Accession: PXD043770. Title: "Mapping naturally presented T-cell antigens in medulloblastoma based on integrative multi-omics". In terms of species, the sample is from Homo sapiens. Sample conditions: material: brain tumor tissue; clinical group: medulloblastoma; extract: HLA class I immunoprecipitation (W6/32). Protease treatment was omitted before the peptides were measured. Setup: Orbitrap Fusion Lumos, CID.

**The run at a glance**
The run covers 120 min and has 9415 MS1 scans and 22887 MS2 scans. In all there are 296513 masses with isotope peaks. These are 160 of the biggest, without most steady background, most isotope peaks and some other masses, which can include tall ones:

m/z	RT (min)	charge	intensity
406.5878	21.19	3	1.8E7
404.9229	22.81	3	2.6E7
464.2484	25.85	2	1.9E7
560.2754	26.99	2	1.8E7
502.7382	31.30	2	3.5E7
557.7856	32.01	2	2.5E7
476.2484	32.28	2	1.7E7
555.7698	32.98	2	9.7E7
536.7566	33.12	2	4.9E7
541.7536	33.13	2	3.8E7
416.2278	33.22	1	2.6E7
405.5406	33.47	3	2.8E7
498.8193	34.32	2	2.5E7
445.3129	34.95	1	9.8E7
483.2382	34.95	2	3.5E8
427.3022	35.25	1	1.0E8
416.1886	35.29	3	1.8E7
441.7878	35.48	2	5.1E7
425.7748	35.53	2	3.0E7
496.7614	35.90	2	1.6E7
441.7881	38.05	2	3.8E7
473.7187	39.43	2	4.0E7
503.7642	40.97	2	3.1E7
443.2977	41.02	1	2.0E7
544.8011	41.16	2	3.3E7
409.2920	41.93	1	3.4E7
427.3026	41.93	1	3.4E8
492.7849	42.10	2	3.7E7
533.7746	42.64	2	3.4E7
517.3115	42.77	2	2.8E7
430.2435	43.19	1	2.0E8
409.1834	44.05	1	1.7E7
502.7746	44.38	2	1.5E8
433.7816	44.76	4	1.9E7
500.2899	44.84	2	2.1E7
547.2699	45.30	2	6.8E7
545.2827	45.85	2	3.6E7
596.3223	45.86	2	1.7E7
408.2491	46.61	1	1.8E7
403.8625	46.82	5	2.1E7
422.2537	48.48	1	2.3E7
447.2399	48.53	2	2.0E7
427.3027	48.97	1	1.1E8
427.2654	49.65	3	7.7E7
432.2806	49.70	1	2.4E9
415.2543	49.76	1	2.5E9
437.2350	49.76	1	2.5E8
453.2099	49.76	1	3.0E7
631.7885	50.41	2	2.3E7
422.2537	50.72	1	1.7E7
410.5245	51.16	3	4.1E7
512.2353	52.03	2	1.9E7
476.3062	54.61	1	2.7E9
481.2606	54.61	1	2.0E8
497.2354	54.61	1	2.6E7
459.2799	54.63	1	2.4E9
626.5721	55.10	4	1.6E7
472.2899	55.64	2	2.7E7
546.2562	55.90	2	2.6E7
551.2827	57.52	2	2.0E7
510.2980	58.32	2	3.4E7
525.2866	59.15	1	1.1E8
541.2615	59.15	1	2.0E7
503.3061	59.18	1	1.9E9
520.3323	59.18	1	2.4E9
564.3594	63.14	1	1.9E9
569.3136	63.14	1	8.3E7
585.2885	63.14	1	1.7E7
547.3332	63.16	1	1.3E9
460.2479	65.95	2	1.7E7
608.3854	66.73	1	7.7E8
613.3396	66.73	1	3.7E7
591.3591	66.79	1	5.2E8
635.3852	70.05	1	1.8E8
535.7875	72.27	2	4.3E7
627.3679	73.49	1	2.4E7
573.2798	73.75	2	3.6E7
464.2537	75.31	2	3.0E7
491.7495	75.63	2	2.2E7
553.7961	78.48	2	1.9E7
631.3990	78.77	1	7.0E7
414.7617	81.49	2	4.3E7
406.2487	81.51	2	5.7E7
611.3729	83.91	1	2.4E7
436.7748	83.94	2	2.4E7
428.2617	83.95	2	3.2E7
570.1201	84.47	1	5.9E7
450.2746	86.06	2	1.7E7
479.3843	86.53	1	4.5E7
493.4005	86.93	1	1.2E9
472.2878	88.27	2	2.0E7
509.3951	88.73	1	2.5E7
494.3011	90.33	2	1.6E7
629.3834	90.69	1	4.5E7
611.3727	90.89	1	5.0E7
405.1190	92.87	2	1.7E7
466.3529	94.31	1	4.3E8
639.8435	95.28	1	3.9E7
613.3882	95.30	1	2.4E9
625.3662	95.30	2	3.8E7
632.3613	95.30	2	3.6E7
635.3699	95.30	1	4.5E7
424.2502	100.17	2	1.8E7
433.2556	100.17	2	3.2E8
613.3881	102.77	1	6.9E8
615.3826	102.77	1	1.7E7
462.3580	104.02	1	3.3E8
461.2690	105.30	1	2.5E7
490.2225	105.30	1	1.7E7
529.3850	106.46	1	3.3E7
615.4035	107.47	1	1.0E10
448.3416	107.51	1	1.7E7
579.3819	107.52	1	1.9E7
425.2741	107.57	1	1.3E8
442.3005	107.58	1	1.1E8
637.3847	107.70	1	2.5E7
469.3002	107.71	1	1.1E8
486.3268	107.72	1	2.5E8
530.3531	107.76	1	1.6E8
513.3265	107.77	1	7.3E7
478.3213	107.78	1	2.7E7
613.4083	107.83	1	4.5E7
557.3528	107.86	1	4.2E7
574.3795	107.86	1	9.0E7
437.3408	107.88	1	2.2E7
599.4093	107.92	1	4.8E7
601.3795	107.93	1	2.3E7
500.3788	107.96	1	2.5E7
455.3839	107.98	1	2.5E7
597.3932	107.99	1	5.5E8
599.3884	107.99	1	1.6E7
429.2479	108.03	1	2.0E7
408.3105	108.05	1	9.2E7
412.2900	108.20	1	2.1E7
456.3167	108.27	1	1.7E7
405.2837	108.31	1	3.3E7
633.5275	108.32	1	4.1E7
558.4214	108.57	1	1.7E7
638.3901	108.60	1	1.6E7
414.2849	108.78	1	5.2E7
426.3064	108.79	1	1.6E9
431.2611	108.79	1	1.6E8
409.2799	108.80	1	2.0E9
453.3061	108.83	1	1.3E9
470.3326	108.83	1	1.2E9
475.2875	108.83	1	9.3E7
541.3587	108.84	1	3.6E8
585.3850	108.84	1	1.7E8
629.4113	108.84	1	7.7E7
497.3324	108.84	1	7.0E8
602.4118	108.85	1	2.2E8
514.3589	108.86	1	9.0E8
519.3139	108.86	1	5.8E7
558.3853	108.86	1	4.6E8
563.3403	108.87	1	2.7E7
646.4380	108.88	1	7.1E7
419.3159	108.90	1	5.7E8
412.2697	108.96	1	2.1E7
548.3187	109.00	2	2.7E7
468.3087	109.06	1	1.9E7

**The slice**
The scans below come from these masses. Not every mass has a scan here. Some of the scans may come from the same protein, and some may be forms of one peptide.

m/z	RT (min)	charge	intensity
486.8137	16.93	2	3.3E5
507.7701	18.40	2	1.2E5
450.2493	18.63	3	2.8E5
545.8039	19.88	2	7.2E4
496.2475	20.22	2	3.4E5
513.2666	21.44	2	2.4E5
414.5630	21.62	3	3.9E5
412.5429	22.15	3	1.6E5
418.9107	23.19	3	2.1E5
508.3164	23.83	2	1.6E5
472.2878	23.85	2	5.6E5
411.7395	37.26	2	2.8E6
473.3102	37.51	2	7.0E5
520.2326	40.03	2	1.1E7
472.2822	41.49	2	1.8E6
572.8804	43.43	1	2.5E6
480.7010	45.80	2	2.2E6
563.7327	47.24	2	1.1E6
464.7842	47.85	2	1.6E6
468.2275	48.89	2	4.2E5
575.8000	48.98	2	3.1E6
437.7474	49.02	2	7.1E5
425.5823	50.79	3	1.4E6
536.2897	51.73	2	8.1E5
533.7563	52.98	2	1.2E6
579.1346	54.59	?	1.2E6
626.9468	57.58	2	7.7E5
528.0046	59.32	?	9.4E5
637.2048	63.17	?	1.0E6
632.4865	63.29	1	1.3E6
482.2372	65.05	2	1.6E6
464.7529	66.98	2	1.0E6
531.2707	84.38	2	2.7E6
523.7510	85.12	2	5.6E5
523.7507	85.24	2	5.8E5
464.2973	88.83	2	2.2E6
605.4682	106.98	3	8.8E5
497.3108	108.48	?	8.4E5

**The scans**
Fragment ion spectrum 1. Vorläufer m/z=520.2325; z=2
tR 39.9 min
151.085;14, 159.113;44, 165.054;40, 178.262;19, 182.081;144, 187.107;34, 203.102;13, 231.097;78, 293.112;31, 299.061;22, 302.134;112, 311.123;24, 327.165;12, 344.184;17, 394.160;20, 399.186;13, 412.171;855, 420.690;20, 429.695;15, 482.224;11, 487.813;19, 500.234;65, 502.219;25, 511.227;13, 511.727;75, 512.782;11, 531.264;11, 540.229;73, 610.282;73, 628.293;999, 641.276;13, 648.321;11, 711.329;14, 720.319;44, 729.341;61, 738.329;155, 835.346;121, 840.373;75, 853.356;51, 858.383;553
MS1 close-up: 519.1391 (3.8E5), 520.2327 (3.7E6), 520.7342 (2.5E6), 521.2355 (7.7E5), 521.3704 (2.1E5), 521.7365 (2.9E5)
Top candidate: SVDPTQTEY 99%
Peak annotations:
- 159.113: a2
- 182.081: y1
- 187.107: b2
- 203.102: TE-CO internal
- 231.097: TE internal
- 293.112: y2-H2O
- 302.134: b3
- 311.123: y2
- 327.165: PTQ internal
- 394.160: y3-H2O
- 399.186: b4
- 412.171: y3
- 482.224: b5-H2O
- 500.234: b5
- 511.227: precursor-H2O²⁺
- 540.229: y4
- 610.282: b6-H2O
- 628.293: b6
- 641.276: y5
- 711.329: b7-H2O
- 720.319: y6-H2O
- 729.341: b7
- 738.329: y6
- 835.346: y7-H2O
- 840.373: b8-H2O
- 853.356: y7
- 858.383: b8

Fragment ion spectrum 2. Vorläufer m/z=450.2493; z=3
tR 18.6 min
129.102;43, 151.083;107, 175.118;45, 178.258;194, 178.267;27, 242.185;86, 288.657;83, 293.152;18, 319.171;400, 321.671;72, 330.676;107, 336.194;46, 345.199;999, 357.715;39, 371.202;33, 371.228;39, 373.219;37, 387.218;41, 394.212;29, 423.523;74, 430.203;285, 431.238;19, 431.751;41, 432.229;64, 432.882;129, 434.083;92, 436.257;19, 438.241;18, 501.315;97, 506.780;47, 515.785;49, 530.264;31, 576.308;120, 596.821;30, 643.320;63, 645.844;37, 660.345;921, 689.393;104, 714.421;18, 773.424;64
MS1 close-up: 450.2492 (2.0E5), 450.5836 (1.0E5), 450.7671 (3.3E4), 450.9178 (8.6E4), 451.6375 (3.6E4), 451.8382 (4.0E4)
Top candidate: RYKPDLKEGSR 99%
Peak annotations:
- 151.083: y3-H2O²⁺
- 175.118: y1
- 242.185: LK internal
- 288.657: y5²⁺
- 319.171: y3
- 321.671: b5-H2O²⁺
- 330.676: b5²⁺
- 336.194: y6-H2O²⁺
- 345.199: y6²⁺
- 371.228: LKE internal
- 387.218: b6²⁺
- 430.203: y4-H2O
- 431.238: b3-NH3
- 506.780: b8-H2O²⁺
- 515.785: b8²⁺
- 576.308: y5
- 596.821: y10²⁺
- 643.320: b5-NH3
- 660.345: b5
- 689.393: y6
- 773.424: b6

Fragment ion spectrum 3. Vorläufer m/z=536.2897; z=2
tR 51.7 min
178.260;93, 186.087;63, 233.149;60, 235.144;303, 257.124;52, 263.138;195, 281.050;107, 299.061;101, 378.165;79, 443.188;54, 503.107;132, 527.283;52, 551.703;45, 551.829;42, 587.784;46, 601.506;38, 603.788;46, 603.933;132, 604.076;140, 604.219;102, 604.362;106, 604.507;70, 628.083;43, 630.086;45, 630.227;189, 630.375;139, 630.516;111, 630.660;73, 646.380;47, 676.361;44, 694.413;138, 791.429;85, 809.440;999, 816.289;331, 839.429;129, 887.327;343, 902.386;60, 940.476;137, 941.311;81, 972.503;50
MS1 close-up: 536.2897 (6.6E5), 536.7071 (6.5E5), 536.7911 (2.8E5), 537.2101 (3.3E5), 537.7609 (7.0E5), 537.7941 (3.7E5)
Top candidate: VYDGKIYTL 95%; VYDAVKYTL 5%
More than one peptide fits the precursor and some of the fragments.
Peak annotations for the first candidate:
- 233.149: y2
- 235.144: a2
- 263.138: b2
- 378.165: b3
- 527.283: precursor-H2O²⁺
- 676.361: b6
- 694.413: y6
- 791.429: y7-H2O
- 809.440: y7
- 839.429: b7
- 940.476: b8
- 972.503: y8

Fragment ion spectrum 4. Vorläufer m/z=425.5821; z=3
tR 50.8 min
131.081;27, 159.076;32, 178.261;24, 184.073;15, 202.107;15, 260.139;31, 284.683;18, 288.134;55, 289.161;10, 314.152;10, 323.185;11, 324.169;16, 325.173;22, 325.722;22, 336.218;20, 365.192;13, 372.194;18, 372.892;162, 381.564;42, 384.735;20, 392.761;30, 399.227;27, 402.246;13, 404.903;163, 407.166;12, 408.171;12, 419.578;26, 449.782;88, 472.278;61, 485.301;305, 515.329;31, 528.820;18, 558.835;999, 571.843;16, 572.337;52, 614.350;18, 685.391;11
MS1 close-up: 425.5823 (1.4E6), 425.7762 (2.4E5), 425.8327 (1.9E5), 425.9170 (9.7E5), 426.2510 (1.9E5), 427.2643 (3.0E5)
Top candidate: GTFANIRLLNR 99%
Peak annotations:
- 131.081: a2
- 159.076: b2
- 288.134: b3-H2O
- 289.161: y2
- 336.218: y5²⁺
- 372.194: b7-NH3²⁺
- 372.892: y9³⁺
- 392.761: y6²⁺
- 402.246: y3
- 419.578: precursor-H2O³⁺
- 449.782: y7²⁺
- 485.301: y8²⁺
- 515.329: y4
- 558.835: y9²⁺

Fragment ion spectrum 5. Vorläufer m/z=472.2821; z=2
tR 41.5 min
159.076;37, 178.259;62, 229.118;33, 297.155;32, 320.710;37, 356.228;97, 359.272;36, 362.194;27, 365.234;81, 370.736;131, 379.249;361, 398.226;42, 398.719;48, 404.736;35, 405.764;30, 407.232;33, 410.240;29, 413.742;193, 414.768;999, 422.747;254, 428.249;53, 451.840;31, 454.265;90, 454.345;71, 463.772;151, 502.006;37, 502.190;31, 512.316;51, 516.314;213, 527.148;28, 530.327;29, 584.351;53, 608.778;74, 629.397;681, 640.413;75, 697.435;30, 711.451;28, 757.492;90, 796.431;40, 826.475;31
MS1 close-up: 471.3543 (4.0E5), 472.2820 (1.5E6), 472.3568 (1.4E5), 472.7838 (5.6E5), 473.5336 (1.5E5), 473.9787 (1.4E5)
Top candidate: DAKLRLEV 98%
Peak annotations:
- 159.076: a2
- 229.118: y2-H2O
- 297.155: b3-H2O
- 370.736: y6-NH3²⁺
- 379.249: y6²⁺
- 404.736: b7-H2O²⁺
- 405.764: y7-H2O²⁺
- 410.240: b4-H2O
- 413.742: b7²⁺
- 414.768: y7²⁺
- 428.249: b4
- 463.772: precursor-NH3²⁺
- 512.316: LRLE internal
- 516.314: y4
- 584.351: b5
- 629.397: y5
- 697.435: b6
- 757.492: y6
- 826.475: b7

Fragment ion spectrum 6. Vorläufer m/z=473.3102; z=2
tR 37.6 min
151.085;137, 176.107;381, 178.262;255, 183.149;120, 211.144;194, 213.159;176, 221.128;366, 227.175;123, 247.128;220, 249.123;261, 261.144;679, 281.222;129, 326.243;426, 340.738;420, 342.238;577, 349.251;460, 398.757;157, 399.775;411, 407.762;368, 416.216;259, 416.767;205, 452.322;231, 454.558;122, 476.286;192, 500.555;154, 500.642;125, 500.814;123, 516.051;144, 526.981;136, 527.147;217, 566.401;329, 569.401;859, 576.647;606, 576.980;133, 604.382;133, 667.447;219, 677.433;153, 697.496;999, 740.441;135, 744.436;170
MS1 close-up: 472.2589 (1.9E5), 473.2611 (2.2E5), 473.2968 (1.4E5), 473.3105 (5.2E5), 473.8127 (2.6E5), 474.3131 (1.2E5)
Top candidate: FTKVKPLL 99%
Peak annotations:
- 183.149: PL-CO internal
- 211.144: PL internal
- 221.128: a2
- 227.175: y2-H2O
- 249.123: b2
- 340.738: y6-NH3²⁺
- 342.238: y3
- 349.251: y6²⁺
- 398.757: b7-H2O²⁺
- 399.775: y7²⁺
- 407.762: b7²⁺
- 452.322: y4-H2O
- 476.286: b4
- 569.401: y5
- 604.382: b5
- 697.496: y6

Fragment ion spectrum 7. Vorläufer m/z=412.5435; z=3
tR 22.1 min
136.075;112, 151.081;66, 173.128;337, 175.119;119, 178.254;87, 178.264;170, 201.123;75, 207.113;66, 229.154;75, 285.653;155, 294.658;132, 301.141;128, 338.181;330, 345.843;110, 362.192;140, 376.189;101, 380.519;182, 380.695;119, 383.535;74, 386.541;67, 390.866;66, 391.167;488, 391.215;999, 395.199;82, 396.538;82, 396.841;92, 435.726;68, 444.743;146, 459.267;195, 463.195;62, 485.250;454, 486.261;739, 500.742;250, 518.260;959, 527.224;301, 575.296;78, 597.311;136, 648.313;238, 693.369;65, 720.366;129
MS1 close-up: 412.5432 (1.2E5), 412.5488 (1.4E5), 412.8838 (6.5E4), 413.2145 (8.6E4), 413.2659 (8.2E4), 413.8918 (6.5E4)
Top candidate: SSRKEYFYR 99%
Peak annotations:
- 136.075: imm(Y)
- 175.119: y1
- 285.653: b5-H2O²⁺
- 294.658: b5²⁺
- 338.181: y2
- 376.189: b6²⁺
- 383.535: y8³⁺
- 459.267: b4
- 485.250: y3
- 648.313: y4

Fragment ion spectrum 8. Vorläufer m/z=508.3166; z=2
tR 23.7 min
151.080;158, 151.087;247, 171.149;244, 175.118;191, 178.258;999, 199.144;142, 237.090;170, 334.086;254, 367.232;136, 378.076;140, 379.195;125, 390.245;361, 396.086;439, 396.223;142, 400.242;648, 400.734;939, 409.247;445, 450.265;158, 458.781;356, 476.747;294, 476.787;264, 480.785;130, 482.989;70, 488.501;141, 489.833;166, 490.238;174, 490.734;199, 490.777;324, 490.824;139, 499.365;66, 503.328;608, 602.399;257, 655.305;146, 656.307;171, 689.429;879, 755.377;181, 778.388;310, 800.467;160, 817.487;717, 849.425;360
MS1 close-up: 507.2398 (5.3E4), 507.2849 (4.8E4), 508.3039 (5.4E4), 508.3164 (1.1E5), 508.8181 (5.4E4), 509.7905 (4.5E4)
Top candidate: VVQSVLSKR 99%
Peak annotations:
- 171.149: a2
- 175.118: y1
- 199.144: b2
- 390.245: y3
- 396.223: b4-H2O
- 400.242: y7-H2O²⁺
- 400.734: y7-NH3²⁺
- 409.247: y7²⁺
- 450.265: y8-NH3²⁺
- 458.781: y8²⁺
- 503.328: y4
- 602.399: y5
- 689.429: y6
- 800.467: y7-NH3
- 817.487: y7

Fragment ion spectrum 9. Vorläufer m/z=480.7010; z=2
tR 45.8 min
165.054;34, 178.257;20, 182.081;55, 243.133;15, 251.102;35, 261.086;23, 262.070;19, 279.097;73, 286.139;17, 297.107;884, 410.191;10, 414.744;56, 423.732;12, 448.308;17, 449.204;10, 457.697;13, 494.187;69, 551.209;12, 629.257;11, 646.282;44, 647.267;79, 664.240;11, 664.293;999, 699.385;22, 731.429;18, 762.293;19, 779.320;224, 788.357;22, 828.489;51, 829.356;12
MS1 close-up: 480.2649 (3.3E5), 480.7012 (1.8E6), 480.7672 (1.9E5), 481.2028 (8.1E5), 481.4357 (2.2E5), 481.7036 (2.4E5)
Top candidate: YSDQGIDY 99%
Peak annotations:
- 182.081: y1
- 251.102: b2
- 279.097: y2-H2O
- 286.139: GID internal
- 297.107: y2
- 410.191: y3
- 449.204: y4-H2O
- 494.187: b4
- 551.209: b5
- 646.282: b6-H2O
- 647.267: b6-NH3
- 664.293: b6
- 762.293: b7-NH3
- 779.320: b7

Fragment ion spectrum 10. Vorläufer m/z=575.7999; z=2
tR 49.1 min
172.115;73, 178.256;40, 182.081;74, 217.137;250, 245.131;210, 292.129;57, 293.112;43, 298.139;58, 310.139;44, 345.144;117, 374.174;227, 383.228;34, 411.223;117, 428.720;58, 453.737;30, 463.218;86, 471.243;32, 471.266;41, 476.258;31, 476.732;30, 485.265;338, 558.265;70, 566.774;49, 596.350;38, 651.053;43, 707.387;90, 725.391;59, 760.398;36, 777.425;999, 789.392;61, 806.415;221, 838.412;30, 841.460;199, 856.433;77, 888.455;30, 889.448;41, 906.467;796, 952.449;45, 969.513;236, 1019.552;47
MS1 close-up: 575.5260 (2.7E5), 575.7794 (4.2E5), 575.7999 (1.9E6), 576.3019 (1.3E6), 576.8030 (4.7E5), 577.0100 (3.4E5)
Top candidate: MIEPRTLQY 99%
Peak annotations:
- 182.081: y1
- 217.137: a2
- 245.131: b2
- 292.129: y2-H2O
- 293.112: y2-NH3
- 310.139: y2
- 374.174: b3
- 453.737: y7²⁺
- 476.258: b8-H2O²⁺
- 485.265: b8²⁺
- 596.350: PRTLQ internal
- 760.398: y6-NH3
- 777.425: y6
- 841.460: b7
- 888.455: y7-H2O
- 889.448: y7-NH3
- 906.467: y7
- 969.513: b8
- 1019.552: y8

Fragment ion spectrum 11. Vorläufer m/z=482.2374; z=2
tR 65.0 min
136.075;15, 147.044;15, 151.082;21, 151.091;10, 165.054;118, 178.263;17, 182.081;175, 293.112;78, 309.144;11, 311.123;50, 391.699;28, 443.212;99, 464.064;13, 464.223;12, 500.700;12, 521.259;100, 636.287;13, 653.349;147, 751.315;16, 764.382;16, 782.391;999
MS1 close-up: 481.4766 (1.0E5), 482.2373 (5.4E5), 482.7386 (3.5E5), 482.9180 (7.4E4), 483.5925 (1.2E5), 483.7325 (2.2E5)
Top candidate: LVDDPLEY 99%
Peak annotations:
- 136.075: imm(Y)
- 182.081: y1
- 293.112: y2-H2O
- 311.123: y2
- 443.212: b4
- 521.259: y4
- 636.287: y5
- 653.349: b6
- 751.315: y6
- 764.382: b7-H2O
- 782.391: b7

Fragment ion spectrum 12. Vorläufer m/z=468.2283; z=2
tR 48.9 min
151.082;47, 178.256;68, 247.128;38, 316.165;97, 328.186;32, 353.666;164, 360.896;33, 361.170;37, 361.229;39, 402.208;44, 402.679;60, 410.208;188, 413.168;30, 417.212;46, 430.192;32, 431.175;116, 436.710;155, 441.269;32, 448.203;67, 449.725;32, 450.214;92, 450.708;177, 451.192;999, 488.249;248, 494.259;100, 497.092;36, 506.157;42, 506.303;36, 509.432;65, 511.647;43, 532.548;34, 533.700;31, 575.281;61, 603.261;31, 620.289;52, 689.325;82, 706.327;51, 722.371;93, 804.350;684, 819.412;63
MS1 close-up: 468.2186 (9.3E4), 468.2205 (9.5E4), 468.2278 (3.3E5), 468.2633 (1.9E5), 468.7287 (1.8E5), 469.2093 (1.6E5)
Top candidate: FPATASNDL 98%
Peak annotations:
- 247.128: y2
- 316.165: b3
- 361.170: y3
- 417.212: b4
- 430.192: y4-H2O
- 431.175: y4-NH3
- 448.203: y4
- 488.249: b5
- 575.281: b6
- 603.261: y6-NH3
- 620.289: y6
- 689.325: b7
- 804.350: b8

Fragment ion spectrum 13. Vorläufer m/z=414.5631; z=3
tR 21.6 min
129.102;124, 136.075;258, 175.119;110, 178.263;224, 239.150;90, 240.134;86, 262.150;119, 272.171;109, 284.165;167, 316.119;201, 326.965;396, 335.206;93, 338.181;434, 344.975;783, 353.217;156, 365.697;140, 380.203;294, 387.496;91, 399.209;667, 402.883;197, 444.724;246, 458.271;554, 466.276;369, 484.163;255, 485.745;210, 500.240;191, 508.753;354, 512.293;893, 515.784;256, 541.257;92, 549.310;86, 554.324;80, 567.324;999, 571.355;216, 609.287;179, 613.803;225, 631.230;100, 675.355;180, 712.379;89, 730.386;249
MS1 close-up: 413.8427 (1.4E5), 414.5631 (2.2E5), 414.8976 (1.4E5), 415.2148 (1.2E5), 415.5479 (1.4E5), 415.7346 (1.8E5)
Top candidate: RQNLYTKYR 99%
Peak annotations:
- 136.075: imm(Y)
- 175.119: y1
- 284.165: y4²⁺
- 338.181: y2
- 365.697: y5²⁺
- 399.209: b3
- 466.276: y3
- 512.293: b4
- 549.310: y4-H2O
- 567.324: y4
- 675.355: b5
- 712.379: y5-H2O
- 730.386: y5

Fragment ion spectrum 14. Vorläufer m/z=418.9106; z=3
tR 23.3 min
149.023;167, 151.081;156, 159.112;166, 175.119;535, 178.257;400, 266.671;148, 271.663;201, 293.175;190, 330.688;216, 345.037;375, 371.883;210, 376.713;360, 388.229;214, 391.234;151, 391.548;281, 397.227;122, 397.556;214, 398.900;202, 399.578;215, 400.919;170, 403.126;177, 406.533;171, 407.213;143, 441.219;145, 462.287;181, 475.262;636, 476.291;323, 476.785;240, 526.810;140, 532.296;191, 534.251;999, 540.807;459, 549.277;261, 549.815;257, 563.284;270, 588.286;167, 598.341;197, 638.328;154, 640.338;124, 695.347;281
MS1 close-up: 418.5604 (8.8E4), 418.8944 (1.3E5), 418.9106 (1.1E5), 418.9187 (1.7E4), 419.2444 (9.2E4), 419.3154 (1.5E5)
Top candidate: RLQRLFHER 99%
Peak annotations:
- 175.119: y1
- 441.219: y3
- 476.291: b7²⁺
- 532.296: b8-NH3²⁺
- 540.807: b8²⁺
- 549.815: y8²⁺
- 588.286: y4
Probable second peptide in the scan: RQKFGYSVNR, 3+, precursor 418.89. Ions: y3 388.229, y4 475.262, y5 638.328, y6 695.347

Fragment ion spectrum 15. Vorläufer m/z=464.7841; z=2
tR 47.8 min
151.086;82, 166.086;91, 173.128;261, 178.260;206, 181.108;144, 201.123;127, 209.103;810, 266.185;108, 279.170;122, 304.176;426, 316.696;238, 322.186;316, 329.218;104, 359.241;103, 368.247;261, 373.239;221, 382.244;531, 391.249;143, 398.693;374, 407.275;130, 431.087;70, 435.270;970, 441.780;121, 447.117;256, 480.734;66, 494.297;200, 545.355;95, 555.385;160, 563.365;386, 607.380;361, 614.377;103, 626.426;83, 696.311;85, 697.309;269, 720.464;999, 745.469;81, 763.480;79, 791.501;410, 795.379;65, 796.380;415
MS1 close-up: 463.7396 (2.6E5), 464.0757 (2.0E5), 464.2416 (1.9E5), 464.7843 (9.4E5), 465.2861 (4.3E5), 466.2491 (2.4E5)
Top candidate: HALIKSLF 99%
Peak annotations:
- 166.086: y1
- 173.128: SL-CO internal
- 181.108: a2
- 201.123: SL internal
- 209.103: b2
- 279.170: y2
- 304.176: b3-H2O
- 316.696: b6-H2O²⁺
- 322.186: b3
- 329.218: IKS internal
- 373.239: b7-H2O²⁺
- 382.244: b7²⁺
- 407.275: a4
- 435.270: b4
- 494.297: y4
- 545.355: b5-H2O
- 563.365: b5
- 607.380: y5
- 720.464: y6
- 745.469: b7-H2O
- 763.480: b7
- 791.501: y7

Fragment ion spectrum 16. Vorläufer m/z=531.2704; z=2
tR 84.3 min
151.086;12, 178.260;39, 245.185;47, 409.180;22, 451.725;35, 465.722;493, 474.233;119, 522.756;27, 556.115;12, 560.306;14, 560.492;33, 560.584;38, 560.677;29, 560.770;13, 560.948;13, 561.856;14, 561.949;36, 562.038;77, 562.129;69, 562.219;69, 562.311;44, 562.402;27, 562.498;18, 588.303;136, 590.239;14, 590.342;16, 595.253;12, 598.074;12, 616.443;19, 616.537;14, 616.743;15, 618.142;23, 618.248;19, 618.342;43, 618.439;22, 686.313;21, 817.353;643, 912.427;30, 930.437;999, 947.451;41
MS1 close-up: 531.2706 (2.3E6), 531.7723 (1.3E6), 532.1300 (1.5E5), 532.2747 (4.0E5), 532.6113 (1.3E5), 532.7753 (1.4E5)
Top candidate: TPQFPDMIL 99%
Peak annotations:
- 245.185: y2
- 474.233: b4
- 522.756: precursor-NH3²⁺
- 588.303: y5
- 686.313: b6
- 817.353: b7
- 912.427: b8-H2O
- 930.437: b8

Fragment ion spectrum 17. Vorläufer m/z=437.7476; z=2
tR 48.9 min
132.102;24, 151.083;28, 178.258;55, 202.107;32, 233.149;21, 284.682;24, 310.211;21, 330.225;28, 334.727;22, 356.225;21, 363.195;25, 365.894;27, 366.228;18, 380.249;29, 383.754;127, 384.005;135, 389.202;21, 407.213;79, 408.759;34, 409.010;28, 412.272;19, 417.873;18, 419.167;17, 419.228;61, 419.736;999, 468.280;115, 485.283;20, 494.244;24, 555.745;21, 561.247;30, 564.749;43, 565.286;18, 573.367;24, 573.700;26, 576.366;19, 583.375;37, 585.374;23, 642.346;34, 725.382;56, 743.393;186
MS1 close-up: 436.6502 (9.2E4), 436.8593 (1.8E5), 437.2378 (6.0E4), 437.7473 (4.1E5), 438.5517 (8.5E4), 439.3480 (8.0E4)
Top candidate: LPVASSSTL 99%
Peak annotations:
- 132.102: y1
- 233.149: y2
- 310.211: b3
- 389.202: y4-H2O
- 407.213: y4
- 468.280: b5
- 494.244: y5
- 565.286: y6
- 642.346: b7
- 725.382: b8-H2O
- 743.393: b8

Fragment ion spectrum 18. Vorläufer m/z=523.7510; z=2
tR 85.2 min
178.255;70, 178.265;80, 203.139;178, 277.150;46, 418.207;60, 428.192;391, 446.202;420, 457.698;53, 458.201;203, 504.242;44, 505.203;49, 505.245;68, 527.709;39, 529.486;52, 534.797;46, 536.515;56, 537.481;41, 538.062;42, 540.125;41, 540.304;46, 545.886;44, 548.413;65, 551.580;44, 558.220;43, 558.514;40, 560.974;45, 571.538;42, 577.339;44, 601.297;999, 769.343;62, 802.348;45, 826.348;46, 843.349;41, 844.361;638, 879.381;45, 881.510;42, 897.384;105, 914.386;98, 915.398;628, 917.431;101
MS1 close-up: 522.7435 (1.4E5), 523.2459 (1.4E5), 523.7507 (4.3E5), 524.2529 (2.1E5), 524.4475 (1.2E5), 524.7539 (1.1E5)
Top candidate: TASWPDWAL 99%
Peak annotations:
- 203.139: y2
- 418.207: a4
- 428.192: b4-H2O
- 446.202: b4
- 504.242: y4
- 601.297: y5
- 826.348: b7-H2O
- 844.361: b7
- 897.384: b8-H2O
- 915.398: b8

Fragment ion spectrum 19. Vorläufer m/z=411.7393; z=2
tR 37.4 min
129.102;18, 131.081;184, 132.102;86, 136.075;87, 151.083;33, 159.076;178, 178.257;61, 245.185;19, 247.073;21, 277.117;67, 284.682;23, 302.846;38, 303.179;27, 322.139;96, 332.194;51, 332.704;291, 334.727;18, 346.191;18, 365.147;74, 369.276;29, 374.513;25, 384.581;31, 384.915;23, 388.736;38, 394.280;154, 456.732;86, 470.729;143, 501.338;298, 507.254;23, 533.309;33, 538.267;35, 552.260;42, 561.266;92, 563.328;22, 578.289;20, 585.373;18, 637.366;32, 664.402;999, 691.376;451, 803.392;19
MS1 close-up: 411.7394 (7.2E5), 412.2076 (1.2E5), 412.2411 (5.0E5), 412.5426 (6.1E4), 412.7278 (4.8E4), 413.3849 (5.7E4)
Top candidate: SAYGKAIL 99%
Peak annotations:
- 131.081: a2
- 132.102: y1
- 136.075: imm(Y)
- 159.076: b2
- 245.185: y2
- 322.139: b3
- 332.704: y6²⁺
- 346.191: b7²⁺
- 501.338: y5
- 507.254: b5
- 561.266: b6-NH3
- 578.289: b6
- 664.402: y6
- 691.376: b7

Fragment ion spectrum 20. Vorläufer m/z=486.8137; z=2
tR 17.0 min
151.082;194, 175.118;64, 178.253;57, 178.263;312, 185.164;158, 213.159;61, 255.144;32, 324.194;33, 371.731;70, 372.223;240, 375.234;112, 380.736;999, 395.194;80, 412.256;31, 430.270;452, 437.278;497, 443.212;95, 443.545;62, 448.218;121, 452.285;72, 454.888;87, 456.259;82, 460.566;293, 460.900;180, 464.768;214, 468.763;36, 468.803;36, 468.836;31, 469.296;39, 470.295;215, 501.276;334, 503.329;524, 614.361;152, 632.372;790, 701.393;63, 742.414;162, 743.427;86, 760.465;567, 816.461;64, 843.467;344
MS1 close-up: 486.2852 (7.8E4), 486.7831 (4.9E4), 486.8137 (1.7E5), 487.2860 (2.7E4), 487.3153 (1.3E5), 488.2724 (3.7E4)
Top candidate: no confident match

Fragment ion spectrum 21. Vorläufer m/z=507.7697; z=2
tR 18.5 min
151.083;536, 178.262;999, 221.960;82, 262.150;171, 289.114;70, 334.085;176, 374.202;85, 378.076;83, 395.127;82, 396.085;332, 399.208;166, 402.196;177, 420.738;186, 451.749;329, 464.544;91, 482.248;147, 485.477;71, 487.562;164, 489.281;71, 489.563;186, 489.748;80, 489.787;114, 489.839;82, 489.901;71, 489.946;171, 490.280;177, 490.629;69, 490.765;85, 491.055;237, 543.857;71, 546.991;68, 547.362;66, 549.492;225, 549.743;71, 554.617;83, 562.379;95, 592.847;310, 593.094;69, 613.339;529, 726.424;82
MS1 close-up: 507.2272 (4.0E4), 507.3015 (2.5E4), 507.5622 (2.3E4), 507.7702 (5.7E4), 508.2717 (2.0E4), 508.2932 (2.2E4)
Top candidate: SSNLITHSR 99%
Peak annotations:
- 262.150: y2
- 289.114: b3
- 374.202: a4
- 399.208: y3
- 402.196: b4
- 420.738: y7²⁺
- 482.248: y4-H2O
- 613.339: y5
- 726.424: y6

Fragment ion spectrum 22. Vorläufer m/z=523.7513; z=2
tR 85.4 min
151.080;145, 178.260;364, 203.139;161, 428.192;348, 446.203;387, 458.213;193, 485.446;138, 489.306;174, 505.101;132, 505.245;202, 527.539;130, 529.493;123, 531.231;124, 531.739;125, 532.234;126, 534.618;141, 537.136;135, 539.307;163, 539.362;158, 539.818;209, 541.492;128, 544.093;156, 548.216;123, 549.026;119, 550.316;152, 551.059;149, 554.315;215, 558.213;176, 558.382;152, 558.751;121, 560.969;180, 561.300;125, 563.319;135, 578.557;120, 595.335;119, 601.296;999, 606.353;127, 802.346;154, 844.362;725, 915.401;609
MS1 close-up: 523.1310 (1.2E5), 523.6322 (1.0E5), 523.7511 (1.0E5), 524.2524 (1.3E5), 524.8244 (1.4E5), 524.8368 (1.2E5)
The same precursor as scan 18 and at about the same time. The peaks in common include scan 18's b4, b7, b8, y2 and y5.
Top candidate: TASWPDWAL 90%
Peak annotations:
- 203.139: y2
- 428.192: b4-H2O
- 446.203: b4
- 601.296: y5
- 844.362: b7
- 915.401: b8

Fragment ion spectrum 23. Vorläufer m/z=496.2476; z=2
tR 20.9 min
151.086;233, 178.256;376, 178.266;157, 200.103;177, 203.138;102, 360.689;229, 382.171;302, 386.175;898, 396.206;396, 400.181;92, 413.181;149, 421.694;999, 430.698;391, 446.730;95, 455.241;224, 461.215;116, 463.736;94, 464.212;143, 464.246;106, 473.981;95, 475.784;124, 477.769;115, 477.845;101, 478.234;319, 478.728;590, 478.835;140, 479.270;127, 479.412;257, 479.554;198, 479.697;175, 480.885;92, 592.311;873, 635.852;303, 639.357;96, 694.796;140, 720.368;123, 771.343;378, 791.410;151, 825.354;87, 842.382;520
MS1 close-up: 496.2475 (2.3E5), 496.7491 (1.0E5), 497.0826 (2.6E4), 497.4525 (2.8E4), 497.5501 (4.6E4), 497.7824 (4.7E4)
Top candidate: EAAQKNM(+15.99)AL 99%
Peak annotations:
- 200.103: AQ internal
- 203.138: y2
- 360.689: y6²⁺
- 382.171: b4-H2O
- 386.175: b7-H2O²⁺
- 396.206: y7²⁺
- 400.181: b4
- 421.694: b8-H2O²⁺
- 430.698: b8²⁺
- 461.215: KNM(+15.99)A internal
- 464.212: y4
- 464.246: precursor-CH4SO²⁺
- 592.311: y5
- 720.368: y6
- 771.343: b7-H2O
- 791.410: y7
- 842.382: b8-H2O

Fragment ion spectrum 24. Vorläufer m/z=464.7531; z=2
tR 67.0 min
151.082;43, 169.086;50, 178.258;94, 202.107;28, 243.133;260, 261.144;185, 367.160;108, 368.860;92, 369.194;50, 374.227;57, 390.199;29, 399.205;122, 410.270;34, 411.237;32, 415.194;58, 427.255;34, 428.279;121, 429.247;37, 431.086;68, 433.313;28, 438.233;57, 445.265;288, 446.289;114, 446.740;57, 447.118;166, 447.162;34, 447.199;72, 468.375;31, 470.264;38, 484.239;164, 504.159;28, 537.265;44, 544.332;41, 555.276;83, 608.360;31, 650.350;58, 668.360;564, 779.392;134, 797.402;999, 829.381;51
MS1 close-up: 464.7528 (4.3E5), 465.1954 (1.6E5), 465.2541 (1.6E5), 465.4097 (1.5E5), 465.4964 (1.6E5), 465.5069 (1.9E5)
Top candidate: EPSAVALEL 99%
Peak annotations:
- 243.133: y2-H2O
- 261.144: y2
- 367.160: b4-H2O
- 374.227: y3
- 427.255: y4-H2O
- 445.265: y4
- 484.239: b5
- 537.265: b6-H2O
- 544.332: y5
- 555.276: b6
- 650.350: b7-H2O
- 668.360: b7
- 779.392: b8-H2O
- 797.402: b8

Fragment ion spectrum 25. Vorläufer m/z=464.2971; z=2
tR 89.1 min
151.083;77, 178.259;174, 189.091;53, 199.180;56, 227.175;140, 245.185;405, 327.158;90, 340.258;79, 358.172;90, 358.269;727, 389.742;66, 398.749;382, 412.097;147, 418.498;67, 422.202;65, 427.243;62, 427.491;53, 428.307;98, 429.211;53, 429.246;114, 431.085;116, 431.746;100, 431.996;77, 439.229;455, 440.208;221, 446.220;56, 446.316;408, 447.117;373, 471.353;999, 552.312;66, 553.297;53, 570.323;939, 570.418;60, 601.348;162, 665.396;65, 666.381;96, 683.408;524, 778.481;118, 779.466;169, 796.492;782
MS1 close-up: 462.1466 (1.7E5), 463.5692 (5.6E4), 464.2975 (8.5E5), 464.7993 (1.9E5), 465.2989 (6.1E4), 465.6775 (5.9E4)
Top candidate: TANAVLLLL 95%
Peak annotations:
- 227.175: y2-H2O
- 245.185: y2
- 340.258: y3-H2O
- 358.172: b4
- 358.269: y3
- 439.229: b5-H2O
- 440.208: b5-NH3
- 471.353: y4
- 552.312: b6-H2O
- 553.297: b6-NH3
- 570.323: b6
- 570.418: y5
- 665.396: b7-H2O
- 666.381: b7-NH3
- 683.408: b7
- 778.481: b8-H2O
- 779.466: b8-NH3
- 796.492: b8

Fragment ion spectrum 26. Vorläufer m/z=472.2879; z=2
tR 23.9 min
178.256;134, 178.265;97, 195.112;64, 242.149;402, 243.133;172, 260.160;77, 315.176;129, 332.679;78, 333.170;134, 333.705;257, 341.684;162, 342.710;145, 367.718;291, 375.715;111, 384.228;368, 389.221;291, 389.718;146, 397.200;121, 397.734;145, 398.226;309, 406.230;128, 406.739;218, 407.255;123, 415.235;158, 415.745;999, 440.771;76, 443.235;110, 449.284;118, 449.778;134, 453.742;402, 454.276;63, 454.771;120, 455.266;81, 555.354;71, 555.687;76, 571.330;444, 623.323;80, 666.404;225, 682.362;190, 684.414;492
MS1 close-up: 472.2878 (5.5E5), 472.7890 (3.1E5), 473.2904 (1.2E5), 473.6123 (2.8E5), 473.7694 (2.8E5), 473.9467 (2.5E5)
Top candidate: SARQKLQL 99%
Peak annotations:
- 242.149: y2-H2O
- 243.133: y2-NH3
- 260.160: y2
- 315.176: b3
- 333.705: b6-H2O²⁺
- 342.710: b6²⁺
- 397.734: b7-H2O²⁺
- 398.226: b7-NH3²⁺
- 406.739: b7²⁺
- 443.235: b4
- 571.330: b5
- 666.404: b6-H2O
- 684.414: b6

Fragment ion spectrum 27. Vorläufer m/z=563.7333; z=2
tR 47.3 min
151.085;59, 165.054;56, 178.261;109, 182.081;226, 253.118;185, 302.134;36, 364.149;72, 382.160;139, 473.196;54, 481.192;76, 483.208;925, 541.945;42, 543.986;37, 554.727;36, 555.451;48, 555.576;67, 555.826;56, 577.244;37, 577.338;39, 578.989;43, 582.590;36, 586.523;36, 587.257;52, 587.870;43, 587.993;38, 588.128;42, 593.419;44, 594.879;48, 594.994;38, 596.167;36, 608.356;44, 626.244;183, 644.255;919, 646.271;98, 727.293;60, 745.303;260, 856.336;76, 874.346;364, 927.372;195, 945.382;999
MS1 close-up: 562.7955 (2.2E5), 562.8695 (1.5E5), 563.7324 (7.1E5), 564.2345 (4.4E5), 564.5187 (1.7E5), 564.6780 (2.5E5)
Top candidate: YTDTYTEAY 99%
Peak annotations:
- 182.081: y1
- 253.118: y2
- 302.134: TEA internal
- 364.149: y3-H2O
- 382.160: y3
- 481.192: b4
- 483.208: y4
- 554.727: precursor-H2O²⁺
- 626.244: b5-H2O
- 644.255: b5
- 646.271: y5
- 727.293: b6-H2O
- 745.303: b6
- 856.336: b7-H2O
- 874.346: b7
- 927.372: b8-H2O
- 945.382: b8

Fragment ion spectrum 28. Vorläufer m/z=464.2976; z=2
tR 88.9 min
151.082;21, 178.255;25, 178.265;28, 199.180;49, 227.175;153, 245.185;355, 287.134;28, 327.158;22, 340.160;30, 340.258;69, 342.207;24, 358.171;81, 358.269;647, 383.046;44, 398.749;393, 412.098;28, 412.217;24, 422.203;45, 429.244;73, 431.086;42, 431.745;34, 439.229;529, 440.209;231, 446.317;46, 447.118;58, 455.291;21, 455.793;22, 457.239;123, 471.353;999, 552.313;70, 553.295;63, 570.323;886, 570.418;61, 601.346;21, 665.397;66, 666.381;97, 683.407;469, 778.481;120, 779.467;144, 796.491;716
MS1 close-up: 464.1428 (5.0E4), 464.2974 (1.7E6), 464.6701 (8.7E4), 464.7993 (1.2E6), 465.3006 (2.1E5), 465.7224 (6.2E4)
The same precursor as scan 25 and at about the same time. Shared peaks include scan 25's b4, b6, b7, b8, y2, y3, y4 and y5.
Top candidate: TANAVLLLL 90%; QKAEILLL 5%
More than one peptide fits the precursor and some of the fragments.
Peak annotations for the first candidate:
- 227.175: y2-H2O
- 245.185: y2
- 287.134: b3
- 340.160: b4-H2O
- 340.258: y3-H2O
- 358.171: b4
- 358.269: y3
- 429.244: a5
- 439.229: b5-H2O
- 440.209: b5-NH3
- 455.291: precursor-H2O²⁺
- 455.793: precursor-H2O²⁺ 13C
- 457.239: b5
- 471.353: y4
- 552.313: b6-H2O
- 553.295: b6-NH3
- 570.323: b6
- 570.418: y5
- 665.397: b7-H2O
- 666.381: b7-NH3
- 683.407: b7
- 778.481: b8-H2O
- 779.467: b8-NH3
- 796.491: b8

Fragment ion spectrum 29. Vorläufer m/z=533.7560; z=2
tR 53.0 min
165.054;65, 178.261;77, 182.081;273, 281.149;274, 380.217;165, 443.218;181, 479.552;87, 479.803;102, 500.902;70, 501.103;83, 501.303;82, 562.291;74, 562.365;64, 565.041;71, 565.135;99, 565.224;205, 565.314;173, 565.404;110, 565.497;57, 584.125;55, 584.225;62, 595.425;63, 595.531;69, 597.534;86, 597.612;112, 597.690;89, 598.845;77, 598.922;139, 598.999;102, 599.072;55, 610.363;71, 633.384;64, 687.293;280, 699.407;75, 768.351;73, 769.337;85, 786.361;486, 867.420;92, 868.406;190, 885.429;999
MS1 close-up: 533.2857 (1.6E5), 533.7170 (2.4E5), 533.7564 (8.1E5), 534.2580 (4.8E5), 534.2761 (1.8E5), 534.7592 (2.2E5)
Top candidate: ETDNNIVVY 90%
Peak annotations:
- 182.081: y1
- 281.149: y2
- 380.217: y3
- 687.293: b6
- 768.351: b7-H2O
- 769.337: b7-NH3
- 786.361: b7
- 867.420: b8-H2O
- 868.406: b8-NH3
- 885.429: b8

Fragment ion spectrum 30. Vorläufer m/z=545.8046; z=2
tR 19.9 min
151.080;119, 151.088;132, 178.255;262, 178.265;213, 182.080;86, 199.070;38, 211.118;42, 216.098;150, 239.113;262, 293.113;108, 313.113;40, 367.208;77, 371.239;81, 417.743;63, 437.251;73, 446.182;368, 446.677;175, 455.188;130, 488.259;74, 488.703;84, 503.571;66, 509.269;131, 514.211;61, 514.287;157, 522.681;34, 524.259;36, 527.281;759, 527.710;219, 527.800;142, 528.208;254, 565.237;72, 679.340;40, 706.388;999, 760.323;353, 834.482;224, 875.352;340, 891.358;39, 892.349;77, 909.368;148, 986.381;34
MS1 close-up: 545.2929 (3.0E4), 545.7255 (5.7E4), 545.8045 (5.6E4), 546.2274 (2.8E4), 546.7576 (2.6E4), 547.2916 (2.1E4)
Top candidate: QQKPTAYVR 90%
Peak annotations:
- 239.113: b2-H2O
- 367.208: b3-H2O
- 417.743: y7²⁺
- 437.251: y3
- 706.388: y6
- 834.482: y7
Probable second peptide in the scan: NTDPHSQEY, 2+, precursor 545.73. Ions: y1 182.080, b2 216.098, b5 565.237, y6 760.323, y7 875.352, b8 909.368

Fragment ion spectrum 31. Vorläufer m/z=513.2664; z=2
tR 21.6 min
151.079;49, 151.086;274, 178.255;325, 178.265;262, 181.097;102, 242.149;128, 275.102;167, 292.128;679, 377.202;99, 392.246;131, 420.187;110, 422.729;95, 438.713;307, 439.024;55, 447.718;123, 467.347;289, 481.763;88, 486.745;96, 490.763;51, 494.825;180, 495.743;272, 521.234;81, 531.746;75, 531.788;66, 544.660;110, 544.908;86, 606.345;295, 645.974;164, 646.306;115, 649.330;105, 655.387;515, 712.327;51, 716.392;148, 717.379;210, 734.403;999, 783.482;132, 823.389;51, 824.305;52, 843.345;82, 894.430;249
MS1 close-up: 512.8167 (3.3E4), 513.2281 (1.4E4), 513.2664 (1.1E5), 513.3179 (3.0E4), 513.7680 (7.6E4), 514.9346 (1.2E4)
Top candidate: YQQTKSSAL 99%
Peak annotations:
- 275.102: b2-NH3
- 292.128: b2
- 377.202: y4
- 420.187: b3
- 422.729: y8-H2O²⁺
- 438.713: b8-H2O²⁺
- 447.718: b8²⁺
- 521.234: b4
- 606.345: y6
- 649.330: b5
- 716.392: y7-H2O
- 717.379: y7-NH3
- 734.403: y7
- 823.389: b7
- 894.430: b8

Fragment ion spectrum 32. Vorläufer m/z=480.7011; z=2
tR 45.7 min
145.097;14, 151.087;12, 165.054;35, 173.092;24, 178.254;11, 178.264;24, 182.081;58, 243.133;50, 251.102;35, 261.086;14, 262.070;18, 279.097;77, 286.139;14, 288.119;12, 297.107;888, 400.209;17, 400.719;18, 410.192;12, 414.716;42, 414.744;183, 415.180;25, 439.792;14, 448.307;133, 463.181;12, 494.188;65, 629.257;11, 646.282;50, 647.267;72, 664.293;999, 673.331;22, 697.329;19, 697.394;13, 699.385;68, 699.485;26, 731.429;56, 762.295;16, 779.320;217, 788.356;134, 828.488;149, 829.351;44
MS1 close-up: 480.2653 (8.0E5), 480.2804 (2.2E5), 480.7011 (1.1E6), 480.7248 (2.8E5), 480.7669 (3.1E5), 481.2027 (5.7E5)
The same precursor as scan 9 and at about the same time. Shared peaks include that scan's b2, b4, b6, b7, y1, y2 and y3.
Top candidate: YSDQGIDY 98%
Peak annotations:
- 182.081: y1
- 251.102: b2
- 279.097: y2-H2O
- 286.139: GID internal
- 297.107: y2
- 410.192: y3
- 494.188: b4
- 646.282: b6-H2O
- 647.267: b6-NH3
- 664.293: b6
- 762.295: b7-NH3
- 779.320: b7
Probable second peptide in the scan: TADGAHFEL, 2+, precursor 480.72. Ions: b2 173.092, b3 288.119, y6 673.331, y7 788.356, b8 829.351

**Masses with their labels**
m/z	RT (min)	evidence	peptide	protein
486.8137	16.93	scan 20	not assigned	-
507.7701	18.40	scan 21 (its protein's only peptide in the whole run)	SSNLITHSR	GFI1B (or a close relative) (rests on one peptide)
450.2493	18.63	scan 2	RYKPDLKEGSR	SON
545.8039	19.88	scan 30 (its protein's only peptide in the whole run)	QQKPTAYVR	AFF1 (or a close relative) (rests on one peptide)
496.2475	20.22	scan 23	EAAQKNM(+15.99)AL	MYH9
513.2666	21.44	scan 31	YQQTKSSAL	MYO1B
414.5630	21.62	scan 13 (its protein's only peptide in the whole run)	RQNLYTKYR	TRIM34 (rests on one peptide)
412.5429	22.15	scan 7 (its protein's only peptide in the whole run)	SSRKEYFYR	NLRP1 (rests on one peptide)
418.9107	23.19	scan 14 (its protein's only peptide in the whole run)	RLQRLFHER	MYO18A (rests on one peptide)
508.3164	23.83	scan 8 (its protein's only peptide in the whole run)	VVQSVLSKR	ZNF618 (rests on one peptide)
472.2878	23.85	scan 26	SARQKLQL	MYH9
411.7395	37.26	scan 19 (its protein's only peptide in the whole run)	SAYGKAIL	EPAS1 (rests on one peptide)
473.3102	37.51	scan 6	FTKVKPLL	MYH9 (or a close relative)
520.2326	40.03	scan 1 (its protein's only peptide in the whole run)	SVDPTQTEY	CSDE1 (rests on one peptide)
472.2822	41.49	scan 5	DAKLRLEV	MYH9 (or a close relative)
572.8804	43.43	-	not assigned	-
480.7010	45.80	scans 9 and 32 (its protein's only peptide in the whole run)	YSDQGIDY	CNN3 (rests on one peptide)
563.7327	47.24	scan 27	YTDTYTEAY	SON
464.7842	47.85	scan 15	HALIKSLF	MYO1B
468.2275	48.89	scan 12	FPATASNDL	ABCG2
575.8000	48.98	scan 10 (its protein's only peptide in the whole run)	MIEPRTLQY	RPS16 (rests on one peptide)
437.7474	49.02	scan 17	LPVASSSTL	NFE2L1
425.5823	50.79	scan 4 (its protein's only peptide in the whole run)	GTFANIRLLNR	ACO1 (rests on one peptide)
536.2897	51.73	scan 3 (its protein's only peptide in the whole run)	VYDGKIYTL	KLHL29 (rests on one peptide)
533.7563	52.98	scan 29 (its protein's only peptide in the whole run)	ETDNNIVVY	PTS (rests on one peptide)
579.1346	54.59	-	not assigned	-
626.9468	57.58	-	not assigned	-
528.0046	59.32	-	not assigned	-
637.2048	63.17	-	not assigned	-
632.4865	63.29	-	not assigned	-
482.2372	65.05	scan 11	LVDDPLEY	PALM2AKAP2
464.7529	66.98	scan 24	EPSAVALEL	SON
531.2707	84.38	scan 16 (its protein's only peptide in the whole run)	TPQFPDMIL	RACK1 (rests on one peptide)
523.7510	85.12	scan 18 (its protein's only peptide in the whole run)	TASWPDWAL	HSPB8 (rests on one peptide)
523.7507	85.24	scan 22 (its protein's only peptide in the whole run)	TASWPDWAL	HSPB8 (rests on one peptide)
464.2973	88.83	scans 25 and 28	TANAVLLLL	ABCG2
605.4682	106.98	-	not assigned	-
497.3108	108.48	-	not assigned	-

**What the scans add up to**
- Scans 2, 24 and 27: 3 peptides of Protein SON (SON, P18583). These scans cover residues 78-88, 161-169 and 1136-1144 of its 2426 residues.
- Scans 5, 6, 23 and 26: 4 peptides of Myosin-9 (MYH9, P35579). These scans cover residues 831-838, 957-964, 1095-1103 and 1553-1560 of its 1960 residues. 2 of the peptides could also come from a close relative.
- Scans 12, 25 and 28: 2 peptides of Broad substrate specificity ATP-binding cassette transporter ABCG2 (ABCG2, Q9UNQ0). These scans cover residues 20-28 and 220-228 of its 655 residues.
- Scans 15 and 31: 2 peptides of Unconventional myosin-Ib (MYO1B, O43795). These scans cover residues 547-554 and 747-755 of its 1136 residues.